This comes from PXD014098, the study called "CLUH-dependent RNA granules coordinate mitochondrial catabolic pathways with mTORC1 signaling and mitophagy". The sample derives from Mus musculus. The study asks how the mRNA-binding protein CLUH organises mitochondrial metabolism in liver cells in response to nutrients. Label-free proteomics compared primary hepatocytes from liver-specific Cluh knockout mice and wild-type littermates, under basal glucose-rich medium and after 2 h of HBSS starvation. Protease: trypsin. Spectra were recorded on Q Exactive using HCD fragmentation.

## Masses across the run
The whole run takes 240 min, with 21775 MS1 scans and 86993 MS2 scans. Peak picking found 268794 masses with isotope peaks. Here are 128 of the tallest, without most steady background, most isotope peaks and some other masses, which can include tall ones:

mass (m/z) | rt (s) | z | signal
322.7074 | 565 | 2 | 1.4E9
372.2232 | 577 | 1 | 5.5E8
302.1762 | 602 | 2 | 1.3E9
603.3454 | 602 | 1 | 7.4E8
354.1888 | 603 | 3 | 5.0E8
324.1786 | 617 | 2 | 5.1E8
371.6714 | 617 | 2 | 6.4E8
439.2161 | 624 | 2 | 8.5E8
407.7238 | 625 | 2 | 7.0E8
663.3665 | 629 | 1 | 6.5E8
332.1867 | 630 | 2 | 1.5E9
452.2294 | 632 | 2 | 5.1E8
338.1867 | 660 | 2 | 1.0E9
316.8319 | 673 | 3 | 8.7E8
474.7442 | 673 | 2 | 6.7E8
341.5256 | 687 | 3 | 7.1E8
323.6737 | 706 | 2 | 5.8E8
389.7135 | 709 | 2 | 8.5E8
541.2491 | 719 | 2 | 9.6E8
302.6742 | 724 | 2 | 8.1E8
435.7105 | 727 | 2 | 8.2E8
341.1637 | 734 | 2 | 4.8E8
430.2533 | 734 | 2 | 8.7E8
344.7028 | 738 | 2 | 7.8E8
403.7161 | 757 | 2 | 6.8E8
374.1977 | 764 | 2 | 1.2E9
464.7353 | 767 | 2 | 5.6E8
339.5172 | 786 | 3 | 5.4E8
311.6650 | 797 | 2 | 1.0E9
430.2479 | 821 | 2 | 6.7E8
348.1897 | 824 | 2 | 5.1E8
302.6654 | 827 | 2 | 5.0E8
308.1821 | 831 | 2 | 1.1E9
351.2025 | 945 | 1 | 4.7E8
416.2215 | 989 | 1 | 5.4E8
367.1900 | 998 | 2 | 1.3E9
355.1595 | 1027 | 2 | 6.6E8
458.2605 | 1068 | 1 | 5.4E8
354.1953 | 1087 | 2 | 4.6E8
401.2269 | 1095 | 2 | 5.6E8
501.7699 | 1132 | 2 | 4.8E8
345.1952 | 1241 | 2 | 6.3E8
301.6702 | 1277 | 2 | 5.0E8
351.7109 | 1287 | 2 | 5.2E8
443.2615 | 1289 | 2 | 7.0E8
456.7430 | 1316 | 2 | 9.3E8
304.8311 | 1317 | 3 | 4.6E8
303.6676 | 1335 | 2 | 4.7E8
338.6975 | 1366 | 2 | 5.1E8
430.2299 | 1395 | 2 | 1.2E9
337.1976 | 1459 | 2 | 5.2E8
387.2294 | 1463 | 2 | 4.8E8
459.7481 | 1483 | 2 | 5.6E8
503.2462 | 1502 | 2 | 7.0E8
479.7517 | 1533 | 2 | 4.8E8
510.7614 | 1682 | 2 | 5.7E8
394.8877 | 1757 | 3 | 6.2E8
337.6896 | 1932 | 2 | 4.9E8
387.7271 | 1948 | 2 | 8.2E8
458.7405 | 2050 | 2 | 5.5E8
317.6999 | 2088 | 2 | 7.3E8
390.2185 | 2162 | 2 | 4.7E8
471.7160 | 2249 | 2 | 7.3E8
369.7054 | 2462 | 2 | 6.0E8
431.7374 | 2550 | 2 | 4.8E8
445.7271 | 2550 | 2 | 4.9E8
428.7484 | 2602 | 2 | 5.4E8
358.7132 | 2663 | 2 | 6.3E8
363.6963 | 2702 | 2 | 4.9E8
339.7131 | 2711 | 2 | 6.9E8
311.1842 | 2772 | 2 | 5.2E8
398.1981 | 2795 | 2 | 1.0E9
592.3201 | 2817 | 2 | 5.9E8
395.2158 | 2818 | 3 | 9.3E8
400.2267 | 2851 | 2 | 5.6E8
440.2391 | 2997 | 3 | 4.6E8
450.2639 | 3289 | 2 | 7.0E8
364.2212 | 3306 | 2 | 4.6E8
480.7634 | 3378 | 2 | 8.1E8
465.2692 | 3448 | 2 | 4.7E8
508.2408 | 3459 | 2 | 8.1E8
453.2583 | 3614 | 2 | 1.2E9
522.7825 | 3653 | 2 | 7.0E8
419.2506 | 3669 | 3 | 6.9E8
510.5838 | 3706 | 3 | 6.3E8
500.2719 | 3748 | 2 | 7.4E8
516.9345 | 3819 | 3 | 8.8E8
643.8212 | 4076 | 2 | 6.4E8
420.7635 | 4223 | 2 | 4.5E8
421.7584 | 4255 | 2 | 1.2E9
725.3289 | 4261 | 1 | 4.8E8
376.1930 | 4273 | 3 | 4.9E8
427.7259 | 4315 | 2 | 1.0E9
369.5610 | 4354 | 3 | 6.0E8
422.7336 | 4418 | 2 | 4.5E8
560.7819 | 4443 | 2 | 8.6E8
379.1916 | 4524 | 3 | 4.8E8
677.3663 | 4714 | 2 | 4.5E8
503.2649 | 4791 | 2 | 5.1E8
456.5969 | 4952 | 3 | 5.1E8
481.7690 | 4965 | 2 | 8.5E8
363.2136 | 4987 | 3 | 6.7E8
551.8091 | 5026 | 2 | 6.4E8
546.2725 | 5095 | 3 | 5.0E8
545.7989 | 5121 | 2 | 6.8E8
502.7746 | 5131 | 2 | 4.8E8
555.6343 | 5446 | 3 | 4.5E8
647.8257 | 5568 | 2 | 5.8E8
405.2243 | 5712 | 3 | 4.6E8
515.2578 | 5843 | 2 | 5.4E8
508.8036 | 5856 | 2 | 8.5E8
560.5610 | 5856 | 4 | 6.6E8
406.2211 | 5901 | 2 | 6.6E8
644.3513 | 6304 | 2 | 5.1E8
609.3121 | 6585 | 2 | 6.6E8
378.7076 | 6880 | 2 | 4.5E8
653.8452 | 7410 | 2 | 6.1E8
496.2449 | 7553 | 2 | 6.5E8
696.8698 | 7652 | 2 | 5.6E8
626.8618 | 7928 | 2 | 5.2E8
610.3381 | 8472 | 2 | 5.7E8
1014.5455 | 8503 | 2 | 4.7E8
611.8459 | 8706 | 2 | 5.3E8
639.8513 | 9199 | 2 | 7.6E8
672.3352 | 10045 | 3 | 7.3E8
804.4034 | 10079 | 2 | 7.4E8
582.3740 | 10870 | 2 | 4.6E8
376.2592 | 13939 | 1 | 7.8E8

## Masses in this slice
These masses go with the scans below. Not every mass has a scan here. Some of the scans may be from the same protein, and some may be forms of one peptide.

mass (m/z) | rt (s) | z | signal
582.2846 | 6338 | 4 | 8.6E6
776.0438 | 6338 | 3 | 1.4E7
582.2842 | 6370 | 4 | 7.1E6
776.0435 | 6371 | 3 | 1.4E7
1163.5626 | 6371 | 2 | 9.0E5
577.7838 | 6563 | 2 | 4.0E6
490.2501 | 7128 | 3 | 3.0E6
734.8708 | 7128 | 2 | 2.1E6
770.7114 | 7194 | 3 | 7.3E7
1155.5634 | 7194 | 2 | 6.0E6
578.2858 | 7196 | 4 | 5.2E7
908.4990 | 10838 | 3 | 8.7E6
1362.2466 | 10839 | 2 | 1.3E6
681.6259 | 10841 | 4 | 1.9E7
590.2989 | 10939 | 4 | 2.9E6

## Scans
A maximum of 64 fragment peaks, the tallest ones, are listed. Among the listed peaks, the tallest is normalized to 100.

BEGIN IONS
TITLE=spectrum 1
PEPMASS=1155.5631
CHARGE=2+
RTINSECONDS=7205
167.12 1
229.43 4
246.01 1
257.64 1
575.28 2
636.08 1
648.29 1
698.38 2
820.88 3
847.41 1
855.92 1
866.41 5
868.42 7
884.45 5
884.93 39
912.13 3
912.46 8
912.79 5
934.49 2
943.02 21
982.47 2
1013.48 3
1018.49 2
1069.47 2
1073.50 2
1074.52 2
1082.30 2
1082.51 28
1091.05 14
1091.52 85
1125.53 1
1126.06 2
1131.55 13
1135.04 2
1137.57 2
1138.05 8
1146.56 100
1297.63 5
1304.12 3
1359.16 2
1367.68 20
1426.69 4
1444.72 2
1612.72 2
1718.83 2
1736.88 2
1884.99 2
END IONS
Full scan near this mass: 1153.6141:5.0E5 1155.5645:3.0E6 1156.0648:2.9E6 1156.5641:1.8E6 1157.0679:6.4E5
What each peak is: 575.28 -> y5; 866.41 -> y8 +GSF; 1297.63 -> y12; 1426.69 -> y13 +E; 1612.72 -> y15 +GE; 884.93 -> y16²⁺ +R; 1091.05 -> y20²⁺; 698.38 -> b6; 884.45 -> b8 +GE; 1013.48 -> b9 +E; 1444.72 -> b13; 868.42 -> b16²⁺ +GSF; 982.47 -> b18²⁺ +PM; 1082.51 -> b20²⁺ +AE; 1718.83 -> b16-NH3; 1073.50 -> b20-H2O²⁺; 1146.56 -> p-H2O²⁺
Assignment: EALIDRGEEFAGRGSFPMAEK
Confidence: 0.90
Lower-ranked matches: none close
Protein: Cytochrome P450 2C29 (Cyp2c29, Q64458)

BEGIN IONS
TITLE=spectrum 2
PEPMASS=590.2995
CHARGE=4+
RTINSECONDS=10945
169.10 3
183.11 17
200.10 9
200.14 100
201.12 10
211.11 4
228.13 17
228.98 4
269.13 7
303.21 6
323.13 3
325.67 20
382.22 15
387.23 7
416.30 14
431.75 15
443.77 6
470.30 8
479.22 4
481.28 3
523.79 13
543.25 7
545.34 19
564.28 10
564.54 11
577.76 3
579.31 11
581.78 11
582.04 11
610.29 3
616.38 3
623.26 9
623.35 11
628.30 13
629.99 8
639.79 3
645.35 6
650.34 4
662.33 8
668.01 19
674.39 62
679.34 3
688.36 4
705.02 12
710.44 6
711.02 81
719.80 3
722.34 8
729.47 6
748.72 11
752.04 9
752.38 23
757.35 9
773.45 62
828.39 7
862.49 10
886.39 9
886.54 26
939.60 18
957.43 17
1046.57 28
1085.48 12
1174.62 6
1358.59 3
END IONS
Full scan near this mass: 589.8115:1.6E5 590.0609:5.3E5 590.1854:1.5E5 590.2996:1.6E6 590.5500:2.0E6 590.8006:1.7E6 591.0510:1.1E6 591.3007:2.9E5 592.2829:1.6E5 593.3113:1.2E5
What each peak is: 303.21 -> y2 +RK; 416.30 -> y3 +L; 545.34 -> y4 +E; 674.39 -> y5 +E; 773.45 -> y6 +V; 387.23 -> y6²⁺; 886.54 -> y7 +L; 443.77 -> y7²⁺; 1046.57 -> y8 +C[+57.0215]; 523.79 -> y8²⁺; 1174.62 -> y9 +Q; 752.38 -> y12²⁺ +EEA; 668.01 -> y16³⁺; 711.02 -> y17³⁺ +E; 748.72 -> y18³⁺ +I; 228.13 -> b2 +NI; 628.30 -> b5 +EDR; 579.31 -> y9-NH3²⁺; 679.34 -> y11-NH3²⁺; 211.11 -> b2-NH3; 610.29 -> b5-H2O; 200.14 -> a2; 200.10 -> internal AQ
Assignment: NIEDRVQEEAQC[+57.0215]LVEELRK
Confidence: 0.99
Lower-ranked matches: none close
Protein: Cytochrome P450 2C29 (Cyp2c29, Q64458) (or a close relative)

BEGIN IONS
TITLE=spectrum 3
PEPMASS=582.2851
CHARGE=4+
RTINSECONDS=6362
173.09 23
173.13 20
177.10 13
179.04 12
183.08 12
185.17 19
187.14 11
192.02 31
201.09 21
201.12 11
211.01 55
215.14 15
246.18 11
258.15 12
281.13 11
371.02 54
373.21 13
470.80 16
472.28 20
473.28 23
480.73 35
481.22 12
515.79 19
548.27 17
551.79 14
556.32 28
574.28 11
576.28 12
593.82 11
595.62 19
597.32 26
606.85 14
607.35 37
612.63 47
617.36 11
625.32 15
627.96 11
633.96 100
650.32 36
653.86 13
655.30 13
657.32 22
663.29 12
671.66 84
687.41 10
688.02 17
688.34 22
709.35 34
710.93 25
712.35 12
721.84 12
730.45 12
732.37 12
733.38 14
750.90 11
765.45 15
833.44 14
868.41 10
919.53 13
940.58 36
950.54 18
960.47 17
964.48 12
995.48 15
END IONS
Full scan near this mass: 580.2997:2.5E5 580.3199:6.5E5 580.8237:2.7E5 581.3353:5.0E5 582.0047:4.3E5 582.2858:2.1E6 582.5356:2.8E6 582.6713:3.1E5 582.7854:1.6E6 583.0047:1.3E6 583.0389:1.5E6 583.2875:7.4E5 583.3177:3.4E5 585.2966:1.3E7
What each peak is: 548.27 -> y10²⁺; 657.32 -> y12²⁺ +FA; 721.84 -> y13²⁺ +E; 595.62 -> y16³⁺ +RGE; 633.96 -> y17³⁺ +D; 671.66 -> y18³⁺ +I; 709.35 -> y19³⁺ +L; 201.09 -> b2 +EA; 868.41 -> b16²⁺; 258.15 -> y2-H2O; 625.32 -> y12-CH4SO²⁺; 183.08 -> b2-H2O; 995.48 -> b9-H2O; 173.09 -> a2
Assignment: EALIDRGEEFAGRGSFPM[+15.9949]AEK
Confidence: 0.90
Lower-ranked matches: none close
Protein: Cytochrome P450 2C29 (Cyp2c29, Q64458)

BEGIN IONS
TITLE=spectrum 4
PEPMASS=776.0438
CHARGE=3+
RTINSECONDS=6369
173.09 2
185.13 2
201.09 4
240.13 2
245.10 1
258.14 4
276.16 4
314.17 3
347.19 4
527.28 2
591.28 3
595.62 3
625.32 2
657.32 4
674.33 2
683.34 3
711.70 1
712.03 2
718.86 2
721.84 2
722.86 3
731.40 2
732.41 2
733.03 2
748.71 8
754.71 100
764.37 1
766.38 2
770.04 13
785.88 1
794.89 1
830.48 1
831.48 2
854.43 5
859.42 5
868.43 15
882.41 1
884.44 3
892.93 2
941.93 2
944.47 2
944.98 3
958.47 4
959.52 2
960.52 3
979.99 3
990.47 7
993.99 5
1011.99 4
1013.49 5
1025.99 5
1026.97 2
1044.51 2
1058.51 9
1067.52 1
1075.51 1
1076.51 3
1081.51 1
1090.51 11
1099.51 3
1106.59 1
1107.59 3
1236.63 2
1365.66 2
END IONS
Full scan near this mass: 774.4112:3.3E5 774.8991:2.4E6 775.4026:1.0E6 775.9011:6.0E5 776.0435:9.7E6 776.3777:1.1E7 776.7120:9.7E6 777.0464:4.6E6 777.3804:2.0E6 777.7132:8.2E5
The same neutral mass as scan 3, at another charge and at about the same time. Recurring here: that scan's b2, b16²⁺, y12²⁺ and y13²⁺.
What each peak is: 276.16 -> y2 +EK; 347.19 -> y3 +A; 591.28 -> y5 +PM[+15.9949]; 882.41 -> y8 +GSF; 657.32 -> y12²⁺; 721.84 -> y13²⁺ +E; 892.93 -> y16²⁺ +RGE; 733.03 -> y20³⁺; 201.09 -> b2 +EA; 314.17 -> b3 +L; 884.44 -> b8; 1013.49 -> b9 +E; 722.86 -> b13²⁺; 794.89 -> b15²⁺ +GS; 868.43 -> b16²⁺ +F; 990.47 -> b18²⁺ +PM[+15.9949]; 1025.99 -> b19²⁺ +A; 1090.51 -> b20²⁺ +E; 258.14 -> y2-H2O; 527.28 -> y5-CH4SO; 625.32 -> y12-CH4SO²⁺; 941.93 -> y17-NH3²⁺; 785.88 -> b15-H2O²⁺; 859.42 -> b16-H2O²⁺; 1081.51 -> b20-H2O²⁺; 173.09 -> a2; 754.71 -> p-CH4SO³⁺; 770.04 -> p-H2O³⁺
Assignment: EALIDRGEEFAGRGSFPM[+15.9949]AEK
Confidence: 0.99
Lower-ranked matches: none close
Protein: Cytochrome P450 2C29 (Cyp2c29, Q64458)
Likely interfering peptide: IAEEFEVELERGK, charge 2, m/z 774.90; its peaks: 185.13 -> b2; 731.40 -> y6; 830.48 -> y7; 959.52 -> y8; 1106.59 -> y9

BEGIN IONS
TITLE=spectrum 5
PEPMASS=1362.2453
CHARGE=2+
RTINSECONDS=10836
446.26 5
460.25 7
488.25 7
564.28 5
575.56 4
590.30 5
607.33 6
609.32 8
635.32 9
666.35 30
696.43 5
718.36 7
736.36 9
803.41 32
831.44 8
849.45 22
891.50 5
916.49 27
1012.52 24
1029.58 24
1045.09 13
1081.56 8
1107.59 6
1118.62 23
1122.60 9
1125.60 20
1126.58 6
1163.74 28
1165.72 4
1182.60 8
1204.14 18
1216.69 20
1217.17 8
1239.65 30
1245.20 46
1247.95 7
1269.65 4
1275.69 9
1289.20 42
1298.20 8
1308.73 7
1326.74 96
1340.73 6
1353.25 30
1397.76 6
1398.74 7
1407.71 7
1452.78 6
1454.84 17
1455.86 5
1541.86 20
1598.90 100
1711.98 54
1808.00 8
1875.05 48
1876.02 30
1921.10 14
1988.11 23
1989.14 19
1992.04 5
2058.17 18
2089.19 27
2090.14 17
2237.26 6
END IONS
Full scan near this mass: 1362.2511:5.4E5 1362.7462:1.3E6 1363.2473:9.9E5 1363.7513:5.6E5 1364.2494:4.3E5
What each peak is: 446.26 -> y4; 609.32 -> y5 +Y; 666.35 -> y6 +G; 803.41 -> y7 +H; 916.49 -> y8 +L; 1029.58 -> y9 +I; 1326.74 -> y12 +PTV; 1454.84 -> y13 +K; 1541.86 -> y14 +S; 1598.90 -> y15 +G; 1711.98 -> y16 +L; 1875.05 -> y17 +Y; 1988.11 -> y18 +L; 2089.19 -> y19 +T; 1045.09 -> y19²⁺; 1118.62 -> y20²⁺ +F; 1216.69 -> y22²⁺ +PV; 1245.20 -> y23²⁺ +G; 488.25 -> b5; 635.32 -> b6 +F; 736.36 -> b7 +T; 849.45 -> b8 +L; 1012.52 -> b9 +Y; 1125.60 -> b10 +L; 1269.65 -> b12 +GS; 1397.76 -> b13 +K; 1808.00 -> b17; 1921.10 -> b18 +L; 2058.17 -> b19 +H; 1204.14 -> b22²⁺ +GYE; 1239.65 -> b23²⁺ +A; 1289.20 -> b24²⁺ +V; 1308.73 -> y12-H2O; 718.36 -> b7-H2O; 831.44 -> b8-H2O; 1107.59 -> b10-H2O; 607.33 -> a6; 1353.25 -> p-H2O²⁺
Assignment: AYGPVFTLYLGSKPTVILHGYEAVK
Confidence: 0.99
Lower-ranked matches: none close
Protein: Cytochrome P450 2C29 (Cyp2c29, Q64458)

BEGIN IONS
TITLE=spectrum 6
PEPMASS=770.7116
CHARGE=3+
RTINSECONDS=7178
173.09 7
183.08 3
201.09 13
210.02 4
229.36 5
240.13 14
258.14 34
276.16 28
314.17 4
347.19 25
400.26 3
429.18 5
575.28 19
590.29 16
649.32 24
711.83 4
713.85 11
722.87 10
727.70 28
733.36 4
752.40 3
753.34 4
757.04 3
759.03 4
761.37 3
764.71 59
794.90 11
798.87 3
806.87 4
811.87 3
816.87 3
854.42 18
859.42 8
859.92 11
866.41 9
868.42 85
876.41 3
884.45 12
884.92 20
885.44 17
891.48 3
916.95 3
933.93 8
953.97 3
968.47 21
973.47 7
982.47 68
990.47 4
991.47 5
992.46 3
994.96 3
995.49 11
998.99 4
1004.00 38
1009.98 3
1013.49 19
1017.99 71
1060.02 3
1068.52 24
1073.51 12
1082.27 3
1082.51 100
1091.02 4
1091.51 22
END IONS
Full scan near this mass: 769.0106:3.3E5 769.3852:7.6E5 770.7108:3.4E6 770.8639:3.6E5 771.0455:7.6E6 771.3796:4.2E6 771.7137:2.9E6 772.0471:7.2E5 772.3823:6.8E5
Same neutral mass as scan 1, at another charge and at about the same time. Shared peaks include that scan's b8, b9, b16²⁺, b18²⁺, b20²⁺, y5, y8 and y16²⁺.
What each peak is: 276.16 -> y2 +EK; 347.19 -> y3 +A; 575.28 -> y5 +PM; 866.41 -> y8 +GSF; 649.32 -> y12²⁺; 713.85 -> y13²⁺ +E; 806.87 -> y15²⁺ +GE; 884.92 -> y16²⁺ +R; 998.99 -> y18²⁺ +ID; 1091.02 -> y20²⁺ +AL; 727.70 -> y20³⁺; 201.09 -> b2 +EA; 314.17 -> b3 +L; 884.45 -> b8; 1013.49 -> b9 +E; 722.87 -> b13²⁺; 794.90 -> b15²⁺ +GS; 868.42 -> b16²⁺ +F; 916.95 -> b17²⁺ +P; 982.47 -> b18²⁺ +M; 1017.99 -> b19²⁺ +A; 1082.51 -> b20²⁺ +E; 258.14 -> y2-H2O; 876.41 -> y16-NH3²⁺; 933.93 -> y17-NH3²⁺; 990.47 -> y18-NH3²⁺; 183.08 -> b2-H2O; 995.49 -> b9-H2O; 859.42 -> b16-H2O²⁺; 859.92 -> b16-NH3²⁺; 973.47 -> b18-H2O²⁺; 1073.51 -> b20-H2O²⁺; 173.09 -> a2; 764.71 -> p-H2O³⁺; 429.18 -> internal PMAE
Assignment: EALIDRGEEFAGRGSFPMAEK
Confidence: 0.99
Lower-ranked matches: none close
Protein: Cytochrome P450 2C29 (Cyp2c29, Q64458)

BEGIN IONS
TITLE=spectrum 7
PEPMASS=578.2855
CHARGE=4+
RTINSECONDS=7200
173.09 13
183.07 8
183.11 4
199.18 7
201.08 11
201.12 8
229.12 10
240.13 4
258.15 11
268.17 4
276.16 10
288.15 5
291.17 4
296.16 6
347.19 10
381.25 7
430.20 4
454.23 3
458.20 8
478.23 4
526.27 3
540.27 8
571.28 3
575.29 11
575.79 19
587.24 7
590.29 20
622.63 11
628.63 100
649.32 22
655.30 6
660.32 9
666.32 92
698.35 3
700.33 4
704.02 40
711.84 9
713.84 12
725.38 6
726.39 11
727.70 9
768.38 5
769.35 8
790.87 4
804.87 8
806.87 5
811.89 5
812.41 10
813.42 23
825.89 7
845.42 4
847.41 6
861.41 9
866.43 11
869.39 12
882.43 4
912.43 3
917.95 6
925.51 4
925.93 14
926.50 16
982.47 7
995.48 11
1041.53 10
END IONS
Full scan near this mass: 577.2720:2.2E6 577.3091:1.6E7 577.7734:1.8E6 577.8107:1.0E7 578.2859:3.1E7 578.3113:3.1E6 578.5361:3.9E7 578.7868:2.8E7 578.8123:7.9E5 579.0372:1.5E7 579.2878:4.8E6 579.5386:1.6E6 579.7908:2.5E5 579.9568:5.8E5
The same neutral mass as scan 6, in a different charge state and at about the same time. Recurring here: scan 6's b18²⁺, y2, y3, y5, y12²⁺, y13²⁺, y15²⁺ and y20³⁺.
What each peak is: 276.16 -> y2 +EK; 347.19 -> y3 +A; 478.23 -> y4 +M; 575.29 -> y5 +P; 288.15 -> y5²⁺; 540.27 -> y10²⁺; 575.79 -> y11²⁺ +A; 649.32 -> y12²⁺ +F; 713.84 -> y13²⁺ +E; 806.87 -> y15²⁺ +GE; 590.29 -> y16³⁺ +R; 628.63 -> y17³⁺ +D; 666.32 -> y18³⁺ +I; 704.02 -> y19³⁺ +L; 727.70 -> y20³⁺ +A; 982.47 -> b18²⁺; 258.15 -> y2-H2O; 296.16 -> b3-H2O; 866.43 -> b8-H2O; 995.48 -> b9-H2O; 201.12 -> internal ID-CO; 229.12 -> internal ID; 458.20 -> internal DRGE
Assignment: EALIDRGEEFAGRGSFPMAEK
Confidence: 0.99
Lower-ranked matches: none close
Protein: Cytochrome P450 2C29 (Cyp2c29, Q64458)

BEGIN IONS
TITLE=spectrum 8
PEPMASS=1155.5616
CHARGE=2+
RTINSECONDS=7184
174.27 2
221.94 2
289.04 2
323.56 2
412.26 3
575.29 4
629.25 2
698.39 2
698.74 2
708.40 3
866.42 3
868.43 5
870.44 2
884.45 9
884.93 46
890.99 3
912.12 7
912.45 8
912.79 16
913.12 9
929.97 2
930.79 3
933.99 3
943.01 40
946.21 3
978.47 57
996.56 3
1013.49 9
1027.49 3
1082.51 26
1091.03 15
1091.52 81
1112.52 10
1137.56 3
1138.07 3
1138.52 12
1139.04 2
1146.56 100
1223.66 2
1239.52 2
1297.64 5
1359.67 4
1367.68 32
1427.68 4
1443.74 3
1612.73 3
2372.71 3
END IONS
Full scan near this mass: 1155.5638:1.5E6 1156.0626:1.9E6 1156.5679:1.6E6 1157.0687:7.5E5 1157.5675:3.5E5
The same precursor as scan 1 and at about the same time. The peaks in common include that scan's b16²⁺, b20²⁺, y5, y8, y12, y15, y16²⁺ and y20²⁺.
What each peak is: 575.29 -> y5; 866.42 -> y8 +GSF; 1297.64 -> y12; 1612.73 -> y15 +GEE; 884.93 -> y16²⁺ +R; 1091.03 -> y20²⁺; 698.39 -> b6; 884.45 -> b8 +GE; 1013.49 -> b9 +E; 868.43 -> b16²⁺; 1082.51 -> b20²⁺; 1427.68 -> b13-NH3; 1146.56 -> p-H2O²⁺
Assignment: EALIDRGEEFAGRGSFPMAEK
Confidence: 0.90
Lower-ranked matches: none close
Protein: Cytochrome P450 2C29 (Cyp2c29, Q64458)

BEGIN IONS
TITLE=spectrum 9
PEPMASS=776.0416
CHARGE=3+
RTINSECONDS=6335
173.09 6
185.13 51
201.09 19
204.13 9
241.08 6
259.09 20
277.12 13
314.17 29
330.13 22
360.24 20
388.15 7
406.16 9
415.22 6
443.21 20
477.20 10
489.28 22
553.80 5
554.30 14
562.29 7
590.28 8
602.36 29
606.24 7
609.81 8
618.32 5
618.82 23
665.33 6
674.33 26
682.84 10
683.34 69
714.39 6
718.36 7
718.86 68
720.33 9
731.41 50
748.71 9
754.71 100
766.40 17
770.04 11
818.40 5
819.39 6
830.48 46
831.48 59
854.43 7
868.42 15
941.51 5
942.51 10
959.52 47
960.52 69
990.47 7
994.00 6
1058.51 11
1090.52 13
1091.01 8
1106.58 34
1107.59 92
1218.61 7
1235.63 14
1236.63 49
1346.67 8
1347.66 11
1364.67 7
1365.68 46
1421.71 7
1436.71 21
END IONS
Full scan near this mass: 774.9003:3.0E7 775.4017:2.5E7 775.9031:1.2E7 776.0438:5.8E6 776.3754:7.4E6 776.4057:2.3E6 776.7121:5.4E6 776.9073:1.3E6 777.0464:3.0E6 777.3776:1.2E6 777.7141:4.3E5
The same precursor as scan 4. The peaks in common include scan 4's b2, b3, b16²⁺ and b18²⁺.
What each peak is: 201.09 -> b2 +EA; 314.17 -> b3 +L; 868.42 -> b16²⁺; 990.47 -> b18²⁺ +PM[+15.9949]; 477.20 -> y4-NH3; 173.09 -> a2; 754.71 -> p-CH4SO³⁺; 770.04 -> p-H2O³⁺
Assignment: EALIDRGEEFAGRGSFPM[+15.9949]AEK
Confidence: 0.90
Lower-ranked matches: none close
Protein: Cytochrome P450 2C29 (Cyp2c29, Q64458)
Likely interfering peptide: IAEEFEVELERGK, charge 2, m/z 774.90; its peaks: 185.13 -> b2; 204.13 -> y2; 360.24 -> y3; 443.21 -> b4; 489.28 -> y4; 590.28 -> b5; 602.36 -> y5; 731.41 -> y6; 818.40 -> b7; 830.48 -> y7; 959.52 -> y8; 1106.58 -> y9; 1235.63 -> y10; 1364.67 -> y11

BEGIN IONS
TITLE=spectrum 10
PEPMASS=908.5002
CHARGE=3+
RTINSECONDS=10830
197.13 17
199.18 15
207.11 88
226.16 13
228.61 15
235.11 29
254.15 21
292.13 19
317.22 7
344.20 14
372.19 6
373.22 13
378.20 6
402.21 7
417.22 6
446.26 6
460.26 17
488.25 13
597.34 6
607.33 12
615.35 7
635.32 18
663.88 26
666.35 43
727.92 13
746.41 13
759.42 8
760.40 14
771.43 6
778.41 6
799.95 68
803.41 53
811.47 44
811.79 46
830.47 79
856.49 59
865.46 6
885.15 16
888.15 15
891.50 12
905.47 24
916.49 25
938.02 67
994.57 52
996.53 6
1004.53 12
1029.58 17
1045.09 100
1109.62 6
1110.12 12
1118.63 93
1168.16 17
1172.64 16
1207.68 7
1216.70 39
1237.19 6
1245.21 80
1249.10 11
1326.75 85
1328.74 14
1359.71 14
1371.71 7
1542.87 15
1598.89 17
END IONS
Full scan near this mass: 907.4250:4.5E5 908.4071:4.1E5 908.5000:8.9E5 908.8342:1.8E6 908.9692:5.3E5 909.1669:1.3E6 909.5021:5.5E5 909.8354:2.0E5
Same neutral mass as scan 5, at another charge and at about the same time. Shared peaks include that scan's y8, y9, y12, y15, y19²⁺, y20²⁺, y22²⁺ and y23²⁺.
What each peak is: 317.22 -> y3 +AVK; 446.26 -> y4 +E; 666.35 -> y6 +GY; 803.41 -> y7 +H; 402.21 -> y7²⁺; 916.49 -> y8 +L; 1029.58 -> y9 +I; 615.35 -> y11²⁺ +TV; 1326.75 -> y12 +P; 663.88 -> y12²⁺; 727.92 -> y13²⁺ +K; 771.43 -> y14²⁺ +S; 1598.89 -> y15 +G; 799.95 -> y15²⁺; 856.49 -> y16²⁺ +L; 938.02 -> y17²⁺ +Y; 994.57 -> y18²⁺ +L; 1045.09 -> y19²⁺ +T; 1118.63 -> y20²⁺ +F; 1168.16 -> y21²⁺ +V; 1216.70 -> y22²⁺ +P; 811.47 -> y22³⁺; 1245.21 -> y23²⁺ +G; 830.47 -> y23³⁺; 235.11 -> b2 +AY; 292.13 -> b3 +G; 488.25 -> b5 +PV; 635.32 -> b6 +F; 1109.62 -> y20-H2O²⁺; 1110.12 -> y20-NH3²⁺; 1207.68 -> y22-H2O²⁺; 207.11 -> a2; 460.26 -> a5; 607.33 -> a6; 197.13 -> internal PV; 226.16 -> internal KP; 254.15 -> internal GPV; 344.20 -> internal PVF; 378.20 -> internal TLY; 417.22 -> internal YGPV
Assignment: AYGPVFTLYLGSKPTVILHGYEAVK
Confidence: 0.99
Lower-ranked matches: none close
Protein: Cytochrome P450 2C29 (Cyp2c29, Q64458)

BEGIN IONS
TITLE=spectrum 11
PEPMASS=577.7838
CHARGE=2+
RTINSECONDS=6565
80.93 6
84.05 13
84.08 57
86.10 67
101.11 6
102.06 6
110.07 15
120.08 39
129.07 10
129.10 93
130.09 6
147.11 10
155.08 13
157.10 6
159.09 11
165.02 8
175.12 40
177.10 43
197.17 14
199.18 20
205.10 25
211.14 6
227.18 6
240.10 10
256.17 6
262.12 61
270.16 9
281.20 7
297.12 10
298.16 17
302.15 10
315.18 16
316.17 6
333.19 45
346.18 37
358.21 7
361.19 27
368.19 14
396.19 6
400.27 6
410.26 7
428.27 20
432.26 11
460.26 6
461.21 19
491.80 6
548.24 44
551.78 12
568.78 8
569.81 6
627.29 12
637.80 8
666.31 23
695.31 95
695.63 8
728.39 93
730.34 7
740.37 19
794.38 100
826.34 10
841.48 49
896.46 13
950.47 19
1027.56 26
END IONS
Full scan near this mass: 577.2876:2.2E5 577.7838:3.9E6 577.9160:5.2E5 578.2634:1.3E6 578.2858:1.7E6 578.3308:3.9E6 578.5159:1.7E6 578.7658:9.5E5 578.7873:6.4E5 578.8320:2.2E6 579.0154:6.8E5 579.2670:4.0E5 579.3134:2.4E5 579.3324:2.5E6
What each peak is: 175.12 -> y1 +R; 346.18 -> y3 +GN; 461.21 -> y4 +N[+0.9840]; 548.24 -> y5 +S; 695.31 -> y6 +F; 794.38 -> y7 +V; 950.47 -> y9 +GV; 205.10 -> b2 +GF; 262.12 -> b3 +G; 361.19 -> b4 +V; 460.26 -> b5 +V; 177.10 -> a2; 333.19 -> a4; 432.26 -> a5; 568.78 -> p-H2O²⁺; 256.17 -> internal GVV; 120.08 -> F immonium
Assignment: GFGVVFSN[+0.9840]GNR
Confidence: 0.98
Lower-ranked matches: none close
Protein: Cytochrome P450 2C29 (Cyp2c29, Q64458)

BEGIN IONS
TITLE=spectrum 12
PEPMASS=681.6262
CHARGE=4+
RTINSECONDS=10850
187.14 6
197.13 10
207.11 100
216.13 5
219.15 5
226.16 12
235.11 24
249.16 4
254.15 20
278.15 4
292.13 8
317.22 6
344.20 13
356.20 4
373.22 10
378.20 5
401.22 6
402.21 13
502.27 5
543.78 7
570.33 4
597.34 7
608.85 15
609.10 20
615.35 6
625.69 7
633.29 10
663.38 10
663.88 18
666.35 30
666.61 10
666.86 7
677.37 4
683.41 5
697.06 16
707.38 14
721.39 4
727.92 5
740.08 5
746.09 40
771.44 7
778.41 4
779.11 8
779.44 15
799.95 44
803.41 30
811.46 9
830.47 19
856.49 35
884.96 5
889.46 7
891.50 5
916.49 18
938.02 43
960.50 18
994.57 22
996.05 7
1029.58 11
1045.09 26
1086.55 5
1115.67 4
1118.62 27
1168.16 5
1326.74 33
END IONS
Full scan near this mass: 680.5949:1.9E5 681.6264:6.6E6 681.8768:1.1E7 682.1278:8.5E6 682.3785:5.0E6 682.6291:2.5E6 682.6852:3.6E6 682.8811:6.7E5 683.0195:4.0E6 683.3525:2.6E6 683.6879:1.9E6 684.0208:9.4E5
The same neutral mass as scan 5, in a different charge state and at about the same time. The peaks in common include that scan's y6, y7, y8, y9, y12, y19²⁺ and y20²⁺.
What each peak is: 317.22 -> y3 +AVK; 666.35 -> y6 +GYE; 803.41 -> y7 +H; 402.21 -> y7²⁺; 916.49 -> y8 +L; 1029.58 -> y9 +I; 615.35 -> y11²⁺ +TV; 1326.74 -> y12 +P; 663.88 -> y12²⁺; 727.92 -> y13²⁺ +K; 771.44 -> y14²⁺ +S; 799.95 -> y15²⁺ +G; 856.49 -> y16²⁺ +L; 938.02 -> y17²⁺ +Y; 625.69 -> y17³⁺; 994.57 -> y18²⁺ +L; 663.38 -> y18³⁺; 1045.09 -> y19²⁺ +T; 697.06 -> y19³⁺; 1118.62 -> y20²⁺ +F; 746.09 -> y20³⁺; 1168.16 -> y21²⁺ +V; 779.11 -> y21³⁺; 811.46 -> y22³⁺ +P; 608.85 -> y22⁴⁺; 830.47 -> y23³⁺ +G; 235.11 -> b2 +AY; 292.13 -> b3 +G; 207.11 -> a2; 677.37 -> p-NH3⁴⁺; 197.13 -> internal PV; 216.13 -> internal SK; 226.16 -> internal KP; 254.15 -> internal GPV; 344.20 -> internal PVF; 378.20 -> internal TLY; 401.22 -> internal GPVF; 721.39 -> internal PVFTLY; 609.10 -> y22⁴⁺ 13C; 779.44 -> y21³⁺ 13C
Assignment: AYGPVFTLYLGSKPTVILHGYEAVK
Confidence: 0.99
Lower-ranked matches: none close
Protein: Cytochrome P450 2C29 (Cyp2c29, Q64458)

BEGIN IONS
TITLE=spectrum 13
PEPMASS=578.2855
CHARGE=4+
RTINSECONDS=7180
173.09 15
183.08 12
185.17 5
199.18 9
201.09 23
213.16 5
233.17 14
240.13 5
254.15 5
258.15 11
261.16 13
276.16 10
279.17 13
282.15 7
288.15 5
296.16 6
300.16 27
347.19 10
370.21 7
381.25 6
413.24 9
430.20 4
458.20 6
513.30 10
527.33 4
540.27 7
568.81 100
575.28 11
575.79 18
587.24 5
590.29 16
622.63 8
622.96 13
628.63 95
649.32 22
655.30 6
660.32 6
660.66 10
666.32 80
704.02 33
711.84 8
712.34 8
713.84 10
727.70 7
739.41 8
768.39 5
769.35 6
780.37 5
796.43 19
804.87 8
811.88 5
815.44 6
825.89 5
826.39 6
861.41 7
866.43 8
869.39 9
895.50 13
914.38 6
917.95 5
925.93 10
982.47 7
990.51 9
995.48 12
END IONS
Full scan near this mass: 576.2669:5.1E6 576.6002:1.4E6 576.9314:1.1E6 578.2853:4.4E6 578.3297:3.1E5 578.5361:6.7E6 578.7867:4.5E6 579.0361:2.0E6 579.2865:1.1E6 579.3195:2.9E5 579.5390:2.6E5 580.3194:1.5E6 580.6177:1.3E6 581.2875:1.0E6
The same precursor as scan 7 and at about the same time. Recurring here: that scan's y11²⁺, y12²⁺, y13²⁺, y16³⁺, y17³⁺, y18³⁺, y19³⁺ and y20³⁺.
What each peak is: 276.16 -> y2 +EK; 347.19 -> y3 +A; 575.28 -> y5 +PM; 288.15 -> y5²⁺; 540.27 -> y10²⁺; 575.79 -> y11²⁺ +A; 649.32 -> y12²⁺ +F; 713.84 -> y13²⁺ +E; 590.29 -> y16³⁺ +RGE; 628.63 -> y17³⁺ +D; 666.32 -> y18³⁺ +I; 704.02 -> y19³⁺ +L; 727.70 -> y20³⁺ +A; 201.09 -> b2 +EA; 982.47 -> b18²⁺; 258.15 -> y2-H2O; 183.08 -> b2-H2O; 296.16 -> b3-H2O; 866.43 -> b8-H2O; 995.48 -> b9-H2O; 173.09 -> a2; 413.24 -> internal ALID; 458.20 -> internal DRGE
Assignment: EALIDRGEEFAGRGSFPMAEK
Confidence: 0.99
Lower-ranked matches: none close
Protein: Cytochrome P450 2C29 (Cyp2c29, Q64458)
Likely interfering peptide: FLVGPDGVPVR, charge 2, m/z 578.33; its peaks: 261.16 -> b2; 527.33 -> y5; 739.41 -> y7; 796.43 -> y8; 895.50 -> y9

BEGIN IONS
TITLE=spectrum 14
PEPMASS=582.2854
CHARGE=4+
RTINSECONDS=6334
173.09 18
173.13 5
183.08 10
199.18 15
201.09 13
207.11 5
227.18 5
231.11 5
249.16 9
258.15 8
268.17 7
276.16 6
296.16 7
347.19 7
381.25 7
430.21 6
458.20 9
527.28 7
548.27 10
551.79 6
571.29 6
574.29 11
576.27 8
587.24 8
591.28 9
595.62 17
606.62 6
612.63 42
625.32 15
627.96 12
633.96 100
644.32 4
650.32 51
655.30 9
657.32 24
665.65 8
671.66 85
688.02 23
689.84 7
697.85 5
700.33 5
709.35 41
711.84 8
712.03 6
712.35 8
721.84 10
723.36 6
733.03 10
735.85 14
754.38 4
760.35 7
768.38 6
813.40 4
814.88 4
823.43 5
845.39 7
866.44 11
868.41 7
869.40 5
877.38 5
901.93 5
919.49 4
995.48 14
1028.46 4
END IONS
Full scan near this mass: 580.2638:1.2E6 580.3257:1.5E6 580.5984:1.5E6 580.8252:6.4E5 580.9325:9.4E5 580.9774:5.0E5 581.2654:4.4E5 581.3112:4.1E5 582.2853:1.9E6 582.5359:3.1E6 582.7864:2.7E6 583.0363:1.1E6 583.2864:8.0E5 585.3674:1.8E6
The same precursor as scan 3 and at about the same time. Shared peaks include scan 3's b2, y10²⁺, y12²⁺, y13²⁺, y16³⁺, y17³⁺, y18³⁺ and y19³⁺.
What each peak is: 276.16 -> y2 +EK; 347.19 -> y3 +A; 591.28 -> y5 +PM[+15.9949]; 548.27 -> y10²⁺; 657.32 -> y12²⁺ +FA; 721.84 -> y13²⁺ +E; 814.88 -> y15²⁺ +GE; 595.62 -> y16³⁺ +R; 633.96 -> y17³⁺ +D; 671.66 -> y18³⁺ +I; 709.35 -> y19³⁺ +L; 733.03 -> y20³⁺ +A; 201.09 -> b2 +EA; 258.15 -> y2-H2O; 625.32 -> y12-CH4SO²⁺; 183.08 -> b2-H2O; 296.16 -> b3-H2O; 866.44 -> b8-H2O; 995.48 -> b9-H2O; 173.09 -> a2; 199.18 -> internal LI-CO; 227.18 -> internal LI; 458.20 -> internal DRGE
Assignment: EALIDRGEEFAGRGSFPM[+15.9949]AEK
Confidence: 0.99
Lower-ranked matches: none close
Protein: Cytochrome P450 2C29 (Cyp2c29, Q64458)

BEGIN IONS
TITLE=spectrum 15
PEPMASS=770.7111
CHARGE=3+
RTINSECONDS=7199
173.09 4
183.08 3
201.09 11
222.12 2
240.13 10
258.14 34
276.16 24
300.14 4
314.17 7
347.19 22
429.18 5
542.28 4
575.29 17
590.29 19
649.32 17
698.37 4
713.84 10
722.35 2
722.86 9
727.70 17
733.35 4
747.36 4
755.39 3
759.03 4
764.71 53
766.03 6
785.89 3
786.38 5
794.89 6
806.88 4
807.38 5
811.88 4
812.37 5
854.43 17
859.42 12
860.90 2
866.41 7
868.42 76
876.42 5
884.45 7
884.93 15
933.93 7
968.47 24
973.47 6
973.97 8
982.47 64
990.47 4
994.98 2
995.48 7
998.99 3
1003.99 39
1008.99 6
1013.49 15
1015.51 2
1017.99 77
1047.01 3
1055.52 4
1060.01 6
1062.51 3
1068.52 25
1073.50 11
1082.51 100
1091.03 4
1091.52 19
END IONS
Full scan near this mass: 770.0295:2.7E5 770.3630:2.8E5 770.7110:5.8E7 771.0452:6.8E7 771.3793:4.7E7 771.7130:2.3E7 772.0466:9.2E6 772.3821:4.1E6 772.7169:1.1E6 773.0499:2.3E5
Same neutral mass as scan 1, at another charge and at about the same time. The peaks in common include scan 1's b8, b9, b16²⁺, b18²⁺, b20²⁺, y5, y8 and y16²⁺.
What each peak is: 276.16 -> y2 +EK; 347.19 -> y3 +A; 575.29 -> y5 +PM; 722.35 -> y6 +F; 866.41 -> y8 +GS; 649.32 -> y12²⁺; 713.84 -> y13²⁺ +E; 806.88 -> y15²⁺ +GE; 884.93 -> y16²⁺ +R; 998.99 -> y18²⁺ +ID; 1055.52 -> y19²⁺ +L; 727.70 -> y20³⁺ +A; 201.09 -> b2 +EA; 314.17 -> b3 +L; 542.28 -> b5 +ID; 884.45 -> b8 +RGE; 1013.49 -> b9 +E; 722.86 -> b13²⁺; 794.89 -> b15²⁺ +GS; 868.42 -> b16²⁺ +F; 982.47 -> b18²⁺ +PM; 1017.99 -> b19²⁺ +A; 1082.51 -> b20²⁺ +E; 258.14 -> y2-H2O; 1062.51 -> y10-NH3; 876.42 -> y16-NH3²⁺; 933.93 -> y17-NH3²⁺; 990.47 -> y18-NH3²⁺; 1047.01 -> y19-NH3²⁺; 183.08 -> b2-H2O; 995.48 -> b9-H2O; 785.89 -> b15-H2O²⁺; 859.42 -> b16-H2O²⁺; 973.47 -> b18-H2O²⁺; 1008.99 -> b19-H2O²⁺; 1073.50 -> b20-H2O²⁺; 173.09 -> a2; 764.71 -> p-H2O³⁺; 300.14 -> internal PMA; 429.18 -> internal PMAE; 786.38 -> b15-H2O²⁺ 13C; 807.38 -> y15²⁺ 13C; 973.97 -> b18-H2O²⁺ 13C
Assignment: EALIDRGEEFAGRGSFPMAEK
Confidence: 0.99
Lower-ranked matches: none close
Protein: Cytochrome P450 2C29 (Cyp2c29, Q64458)

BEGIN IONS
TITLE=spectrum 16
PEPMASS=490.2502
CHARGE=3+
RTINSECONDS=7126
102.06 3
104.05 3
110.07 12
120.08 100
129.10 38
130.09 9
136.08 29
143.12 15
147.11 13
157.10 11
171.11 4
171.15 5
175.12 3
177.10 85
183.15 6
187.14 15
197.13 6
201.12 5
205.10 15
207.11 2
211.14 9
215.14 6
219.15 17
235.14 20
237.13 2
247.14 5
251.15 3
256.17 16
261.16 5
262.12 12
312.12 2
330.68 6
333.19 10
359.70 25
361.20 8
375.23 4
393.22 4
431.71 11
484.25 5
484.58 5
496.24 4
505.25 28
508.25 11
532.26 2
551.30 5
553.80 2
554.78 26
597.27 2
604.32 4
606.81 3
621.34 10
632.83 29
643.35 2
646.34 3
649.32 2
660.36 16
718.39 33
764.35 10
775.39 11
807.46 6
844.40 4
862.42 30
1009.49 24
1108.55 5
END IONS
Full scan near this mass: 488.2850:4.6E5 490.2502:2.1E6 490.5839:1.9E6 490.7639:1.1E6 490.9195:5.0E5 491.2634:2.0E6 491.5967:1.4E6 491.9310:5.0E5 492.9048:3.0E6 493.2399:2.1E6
Relative to scan 11, this peptide measures about 314.18 Da heavier. The peaks in common include scan 11's b2 and b3. Moved by the same mass: scan 11's y3 to 660.36 (y5 here), y4 to 775.39 (y6 here), y5 to 862.42 (y7 here), y6 to 1009.49 (y8 here), y7 to 1108.55 (y9 here).
What each peak is: 147.11 -> y1 +K; 333.19 -> y2 +W; 660.36 -> y5 +GNR; 330.68 -> y5²⁺; 775.39 -> y6 +N[+0.9840]; 862.42 -> y7 +S; 431.71 -> y7²⁺; 1009.49 -> y8 +F; 505.25 -> y8²⁺; 1108.55 -> y9 +V; 554.78 -> y9²⁺; 604.32 -> y10²⁺ +V; 632.83 -> y11²⁺ +G; 205.10 -> b2 +GF; 262.12 -> b3 +G; 129.10 -> y1-H2O; 130.09 -> y1-NH3; 844.40 -> y7-H2O; 496.24 -> y8-H2O²⁺; 177.10 -> a2; 484.25 -> p-H2O³⁺; 484.58 -> p-NH3³⁺; 157.10 -> internal GV; 219.15 -> internal VF-CO; 247.14 -> internal VF; 256.17 -> internal GVV; 120.08 -> F immonium
Assignment: GFGVVFSN[+0.9840]GNRWK
Confidence: 0.99
Lower-ranked matches: none close
Protein: Cytochrome P450 2C29 (Cyp2c29, Q64458)

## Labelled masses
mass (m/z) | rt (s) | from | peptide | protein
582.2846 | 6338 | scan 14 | EALIDRGEEFAGRGSFPM[+15.9949]AEK | Cyp2c29
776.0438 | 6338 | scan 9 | EALIDRGEEFAGRGSFPM[+15.9949]AEK | Cyp2c29
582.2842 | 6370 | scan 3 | EALIDRGEEFAGRGSFPM[+15.9949]AEK | Cyp2c29
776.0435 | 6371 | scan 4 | EALIDRGEEFAGRGSFPM[+15.9949]AEK | Cyp2c29
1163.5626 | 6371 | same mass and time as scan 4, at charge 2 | EALIDRGEEFAGRGSFPM[+15.9949]AEK | Cyp2c29
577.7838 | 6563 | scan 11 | GFGVVFSN[+0.9840]GNR | Cyp2c29
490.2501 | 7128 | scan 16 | GFGVVFSN[+0.9840]GNRWK | Cyp2c29
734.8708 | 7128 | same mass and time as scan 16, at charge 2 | GFGVVFSN[+0.9840]GNRWK | Cyp2c29
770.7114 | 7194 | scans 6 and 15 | EALIDRGEEFAGRGSFPMAEK | Cyp2c29
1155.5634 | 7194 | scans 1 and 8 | EALIDRGEEFAGRGSFPMAEK | Cyp2c29
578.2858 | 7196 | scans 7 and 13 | EALIDRGEEFAGRGSFPMAEK | Cyp2c29
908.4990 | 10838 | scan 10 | AYGPVFTLYLGSKPTVILHGYEAVK | Cyp2c29
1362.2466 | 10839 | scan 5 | AYGPVFTLYLGSKPTVILHGYEAVK | Cyp2c29
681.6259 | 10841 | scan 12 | AYGPVFTLYLGSKPTVILHGYEAVK | Cyp2c29
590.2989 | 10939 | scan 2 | NIEDRVQEEAQC[+57.0215]LVEELRK | Cyp2c29 (or a close relative)

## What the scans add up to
- Scans 1, 2, 3, 4, 5, 6, 7, 8, 9, 10, 11, 12, 13, 14, 15 and 16: 5 peptides of Cytochrome P450 2C29 (Cyp2c29, Q64458). These scans cover residues 60-105, 109-121 and 140-158 of its 490 residues. 1 of the peptides could also come from a close relative.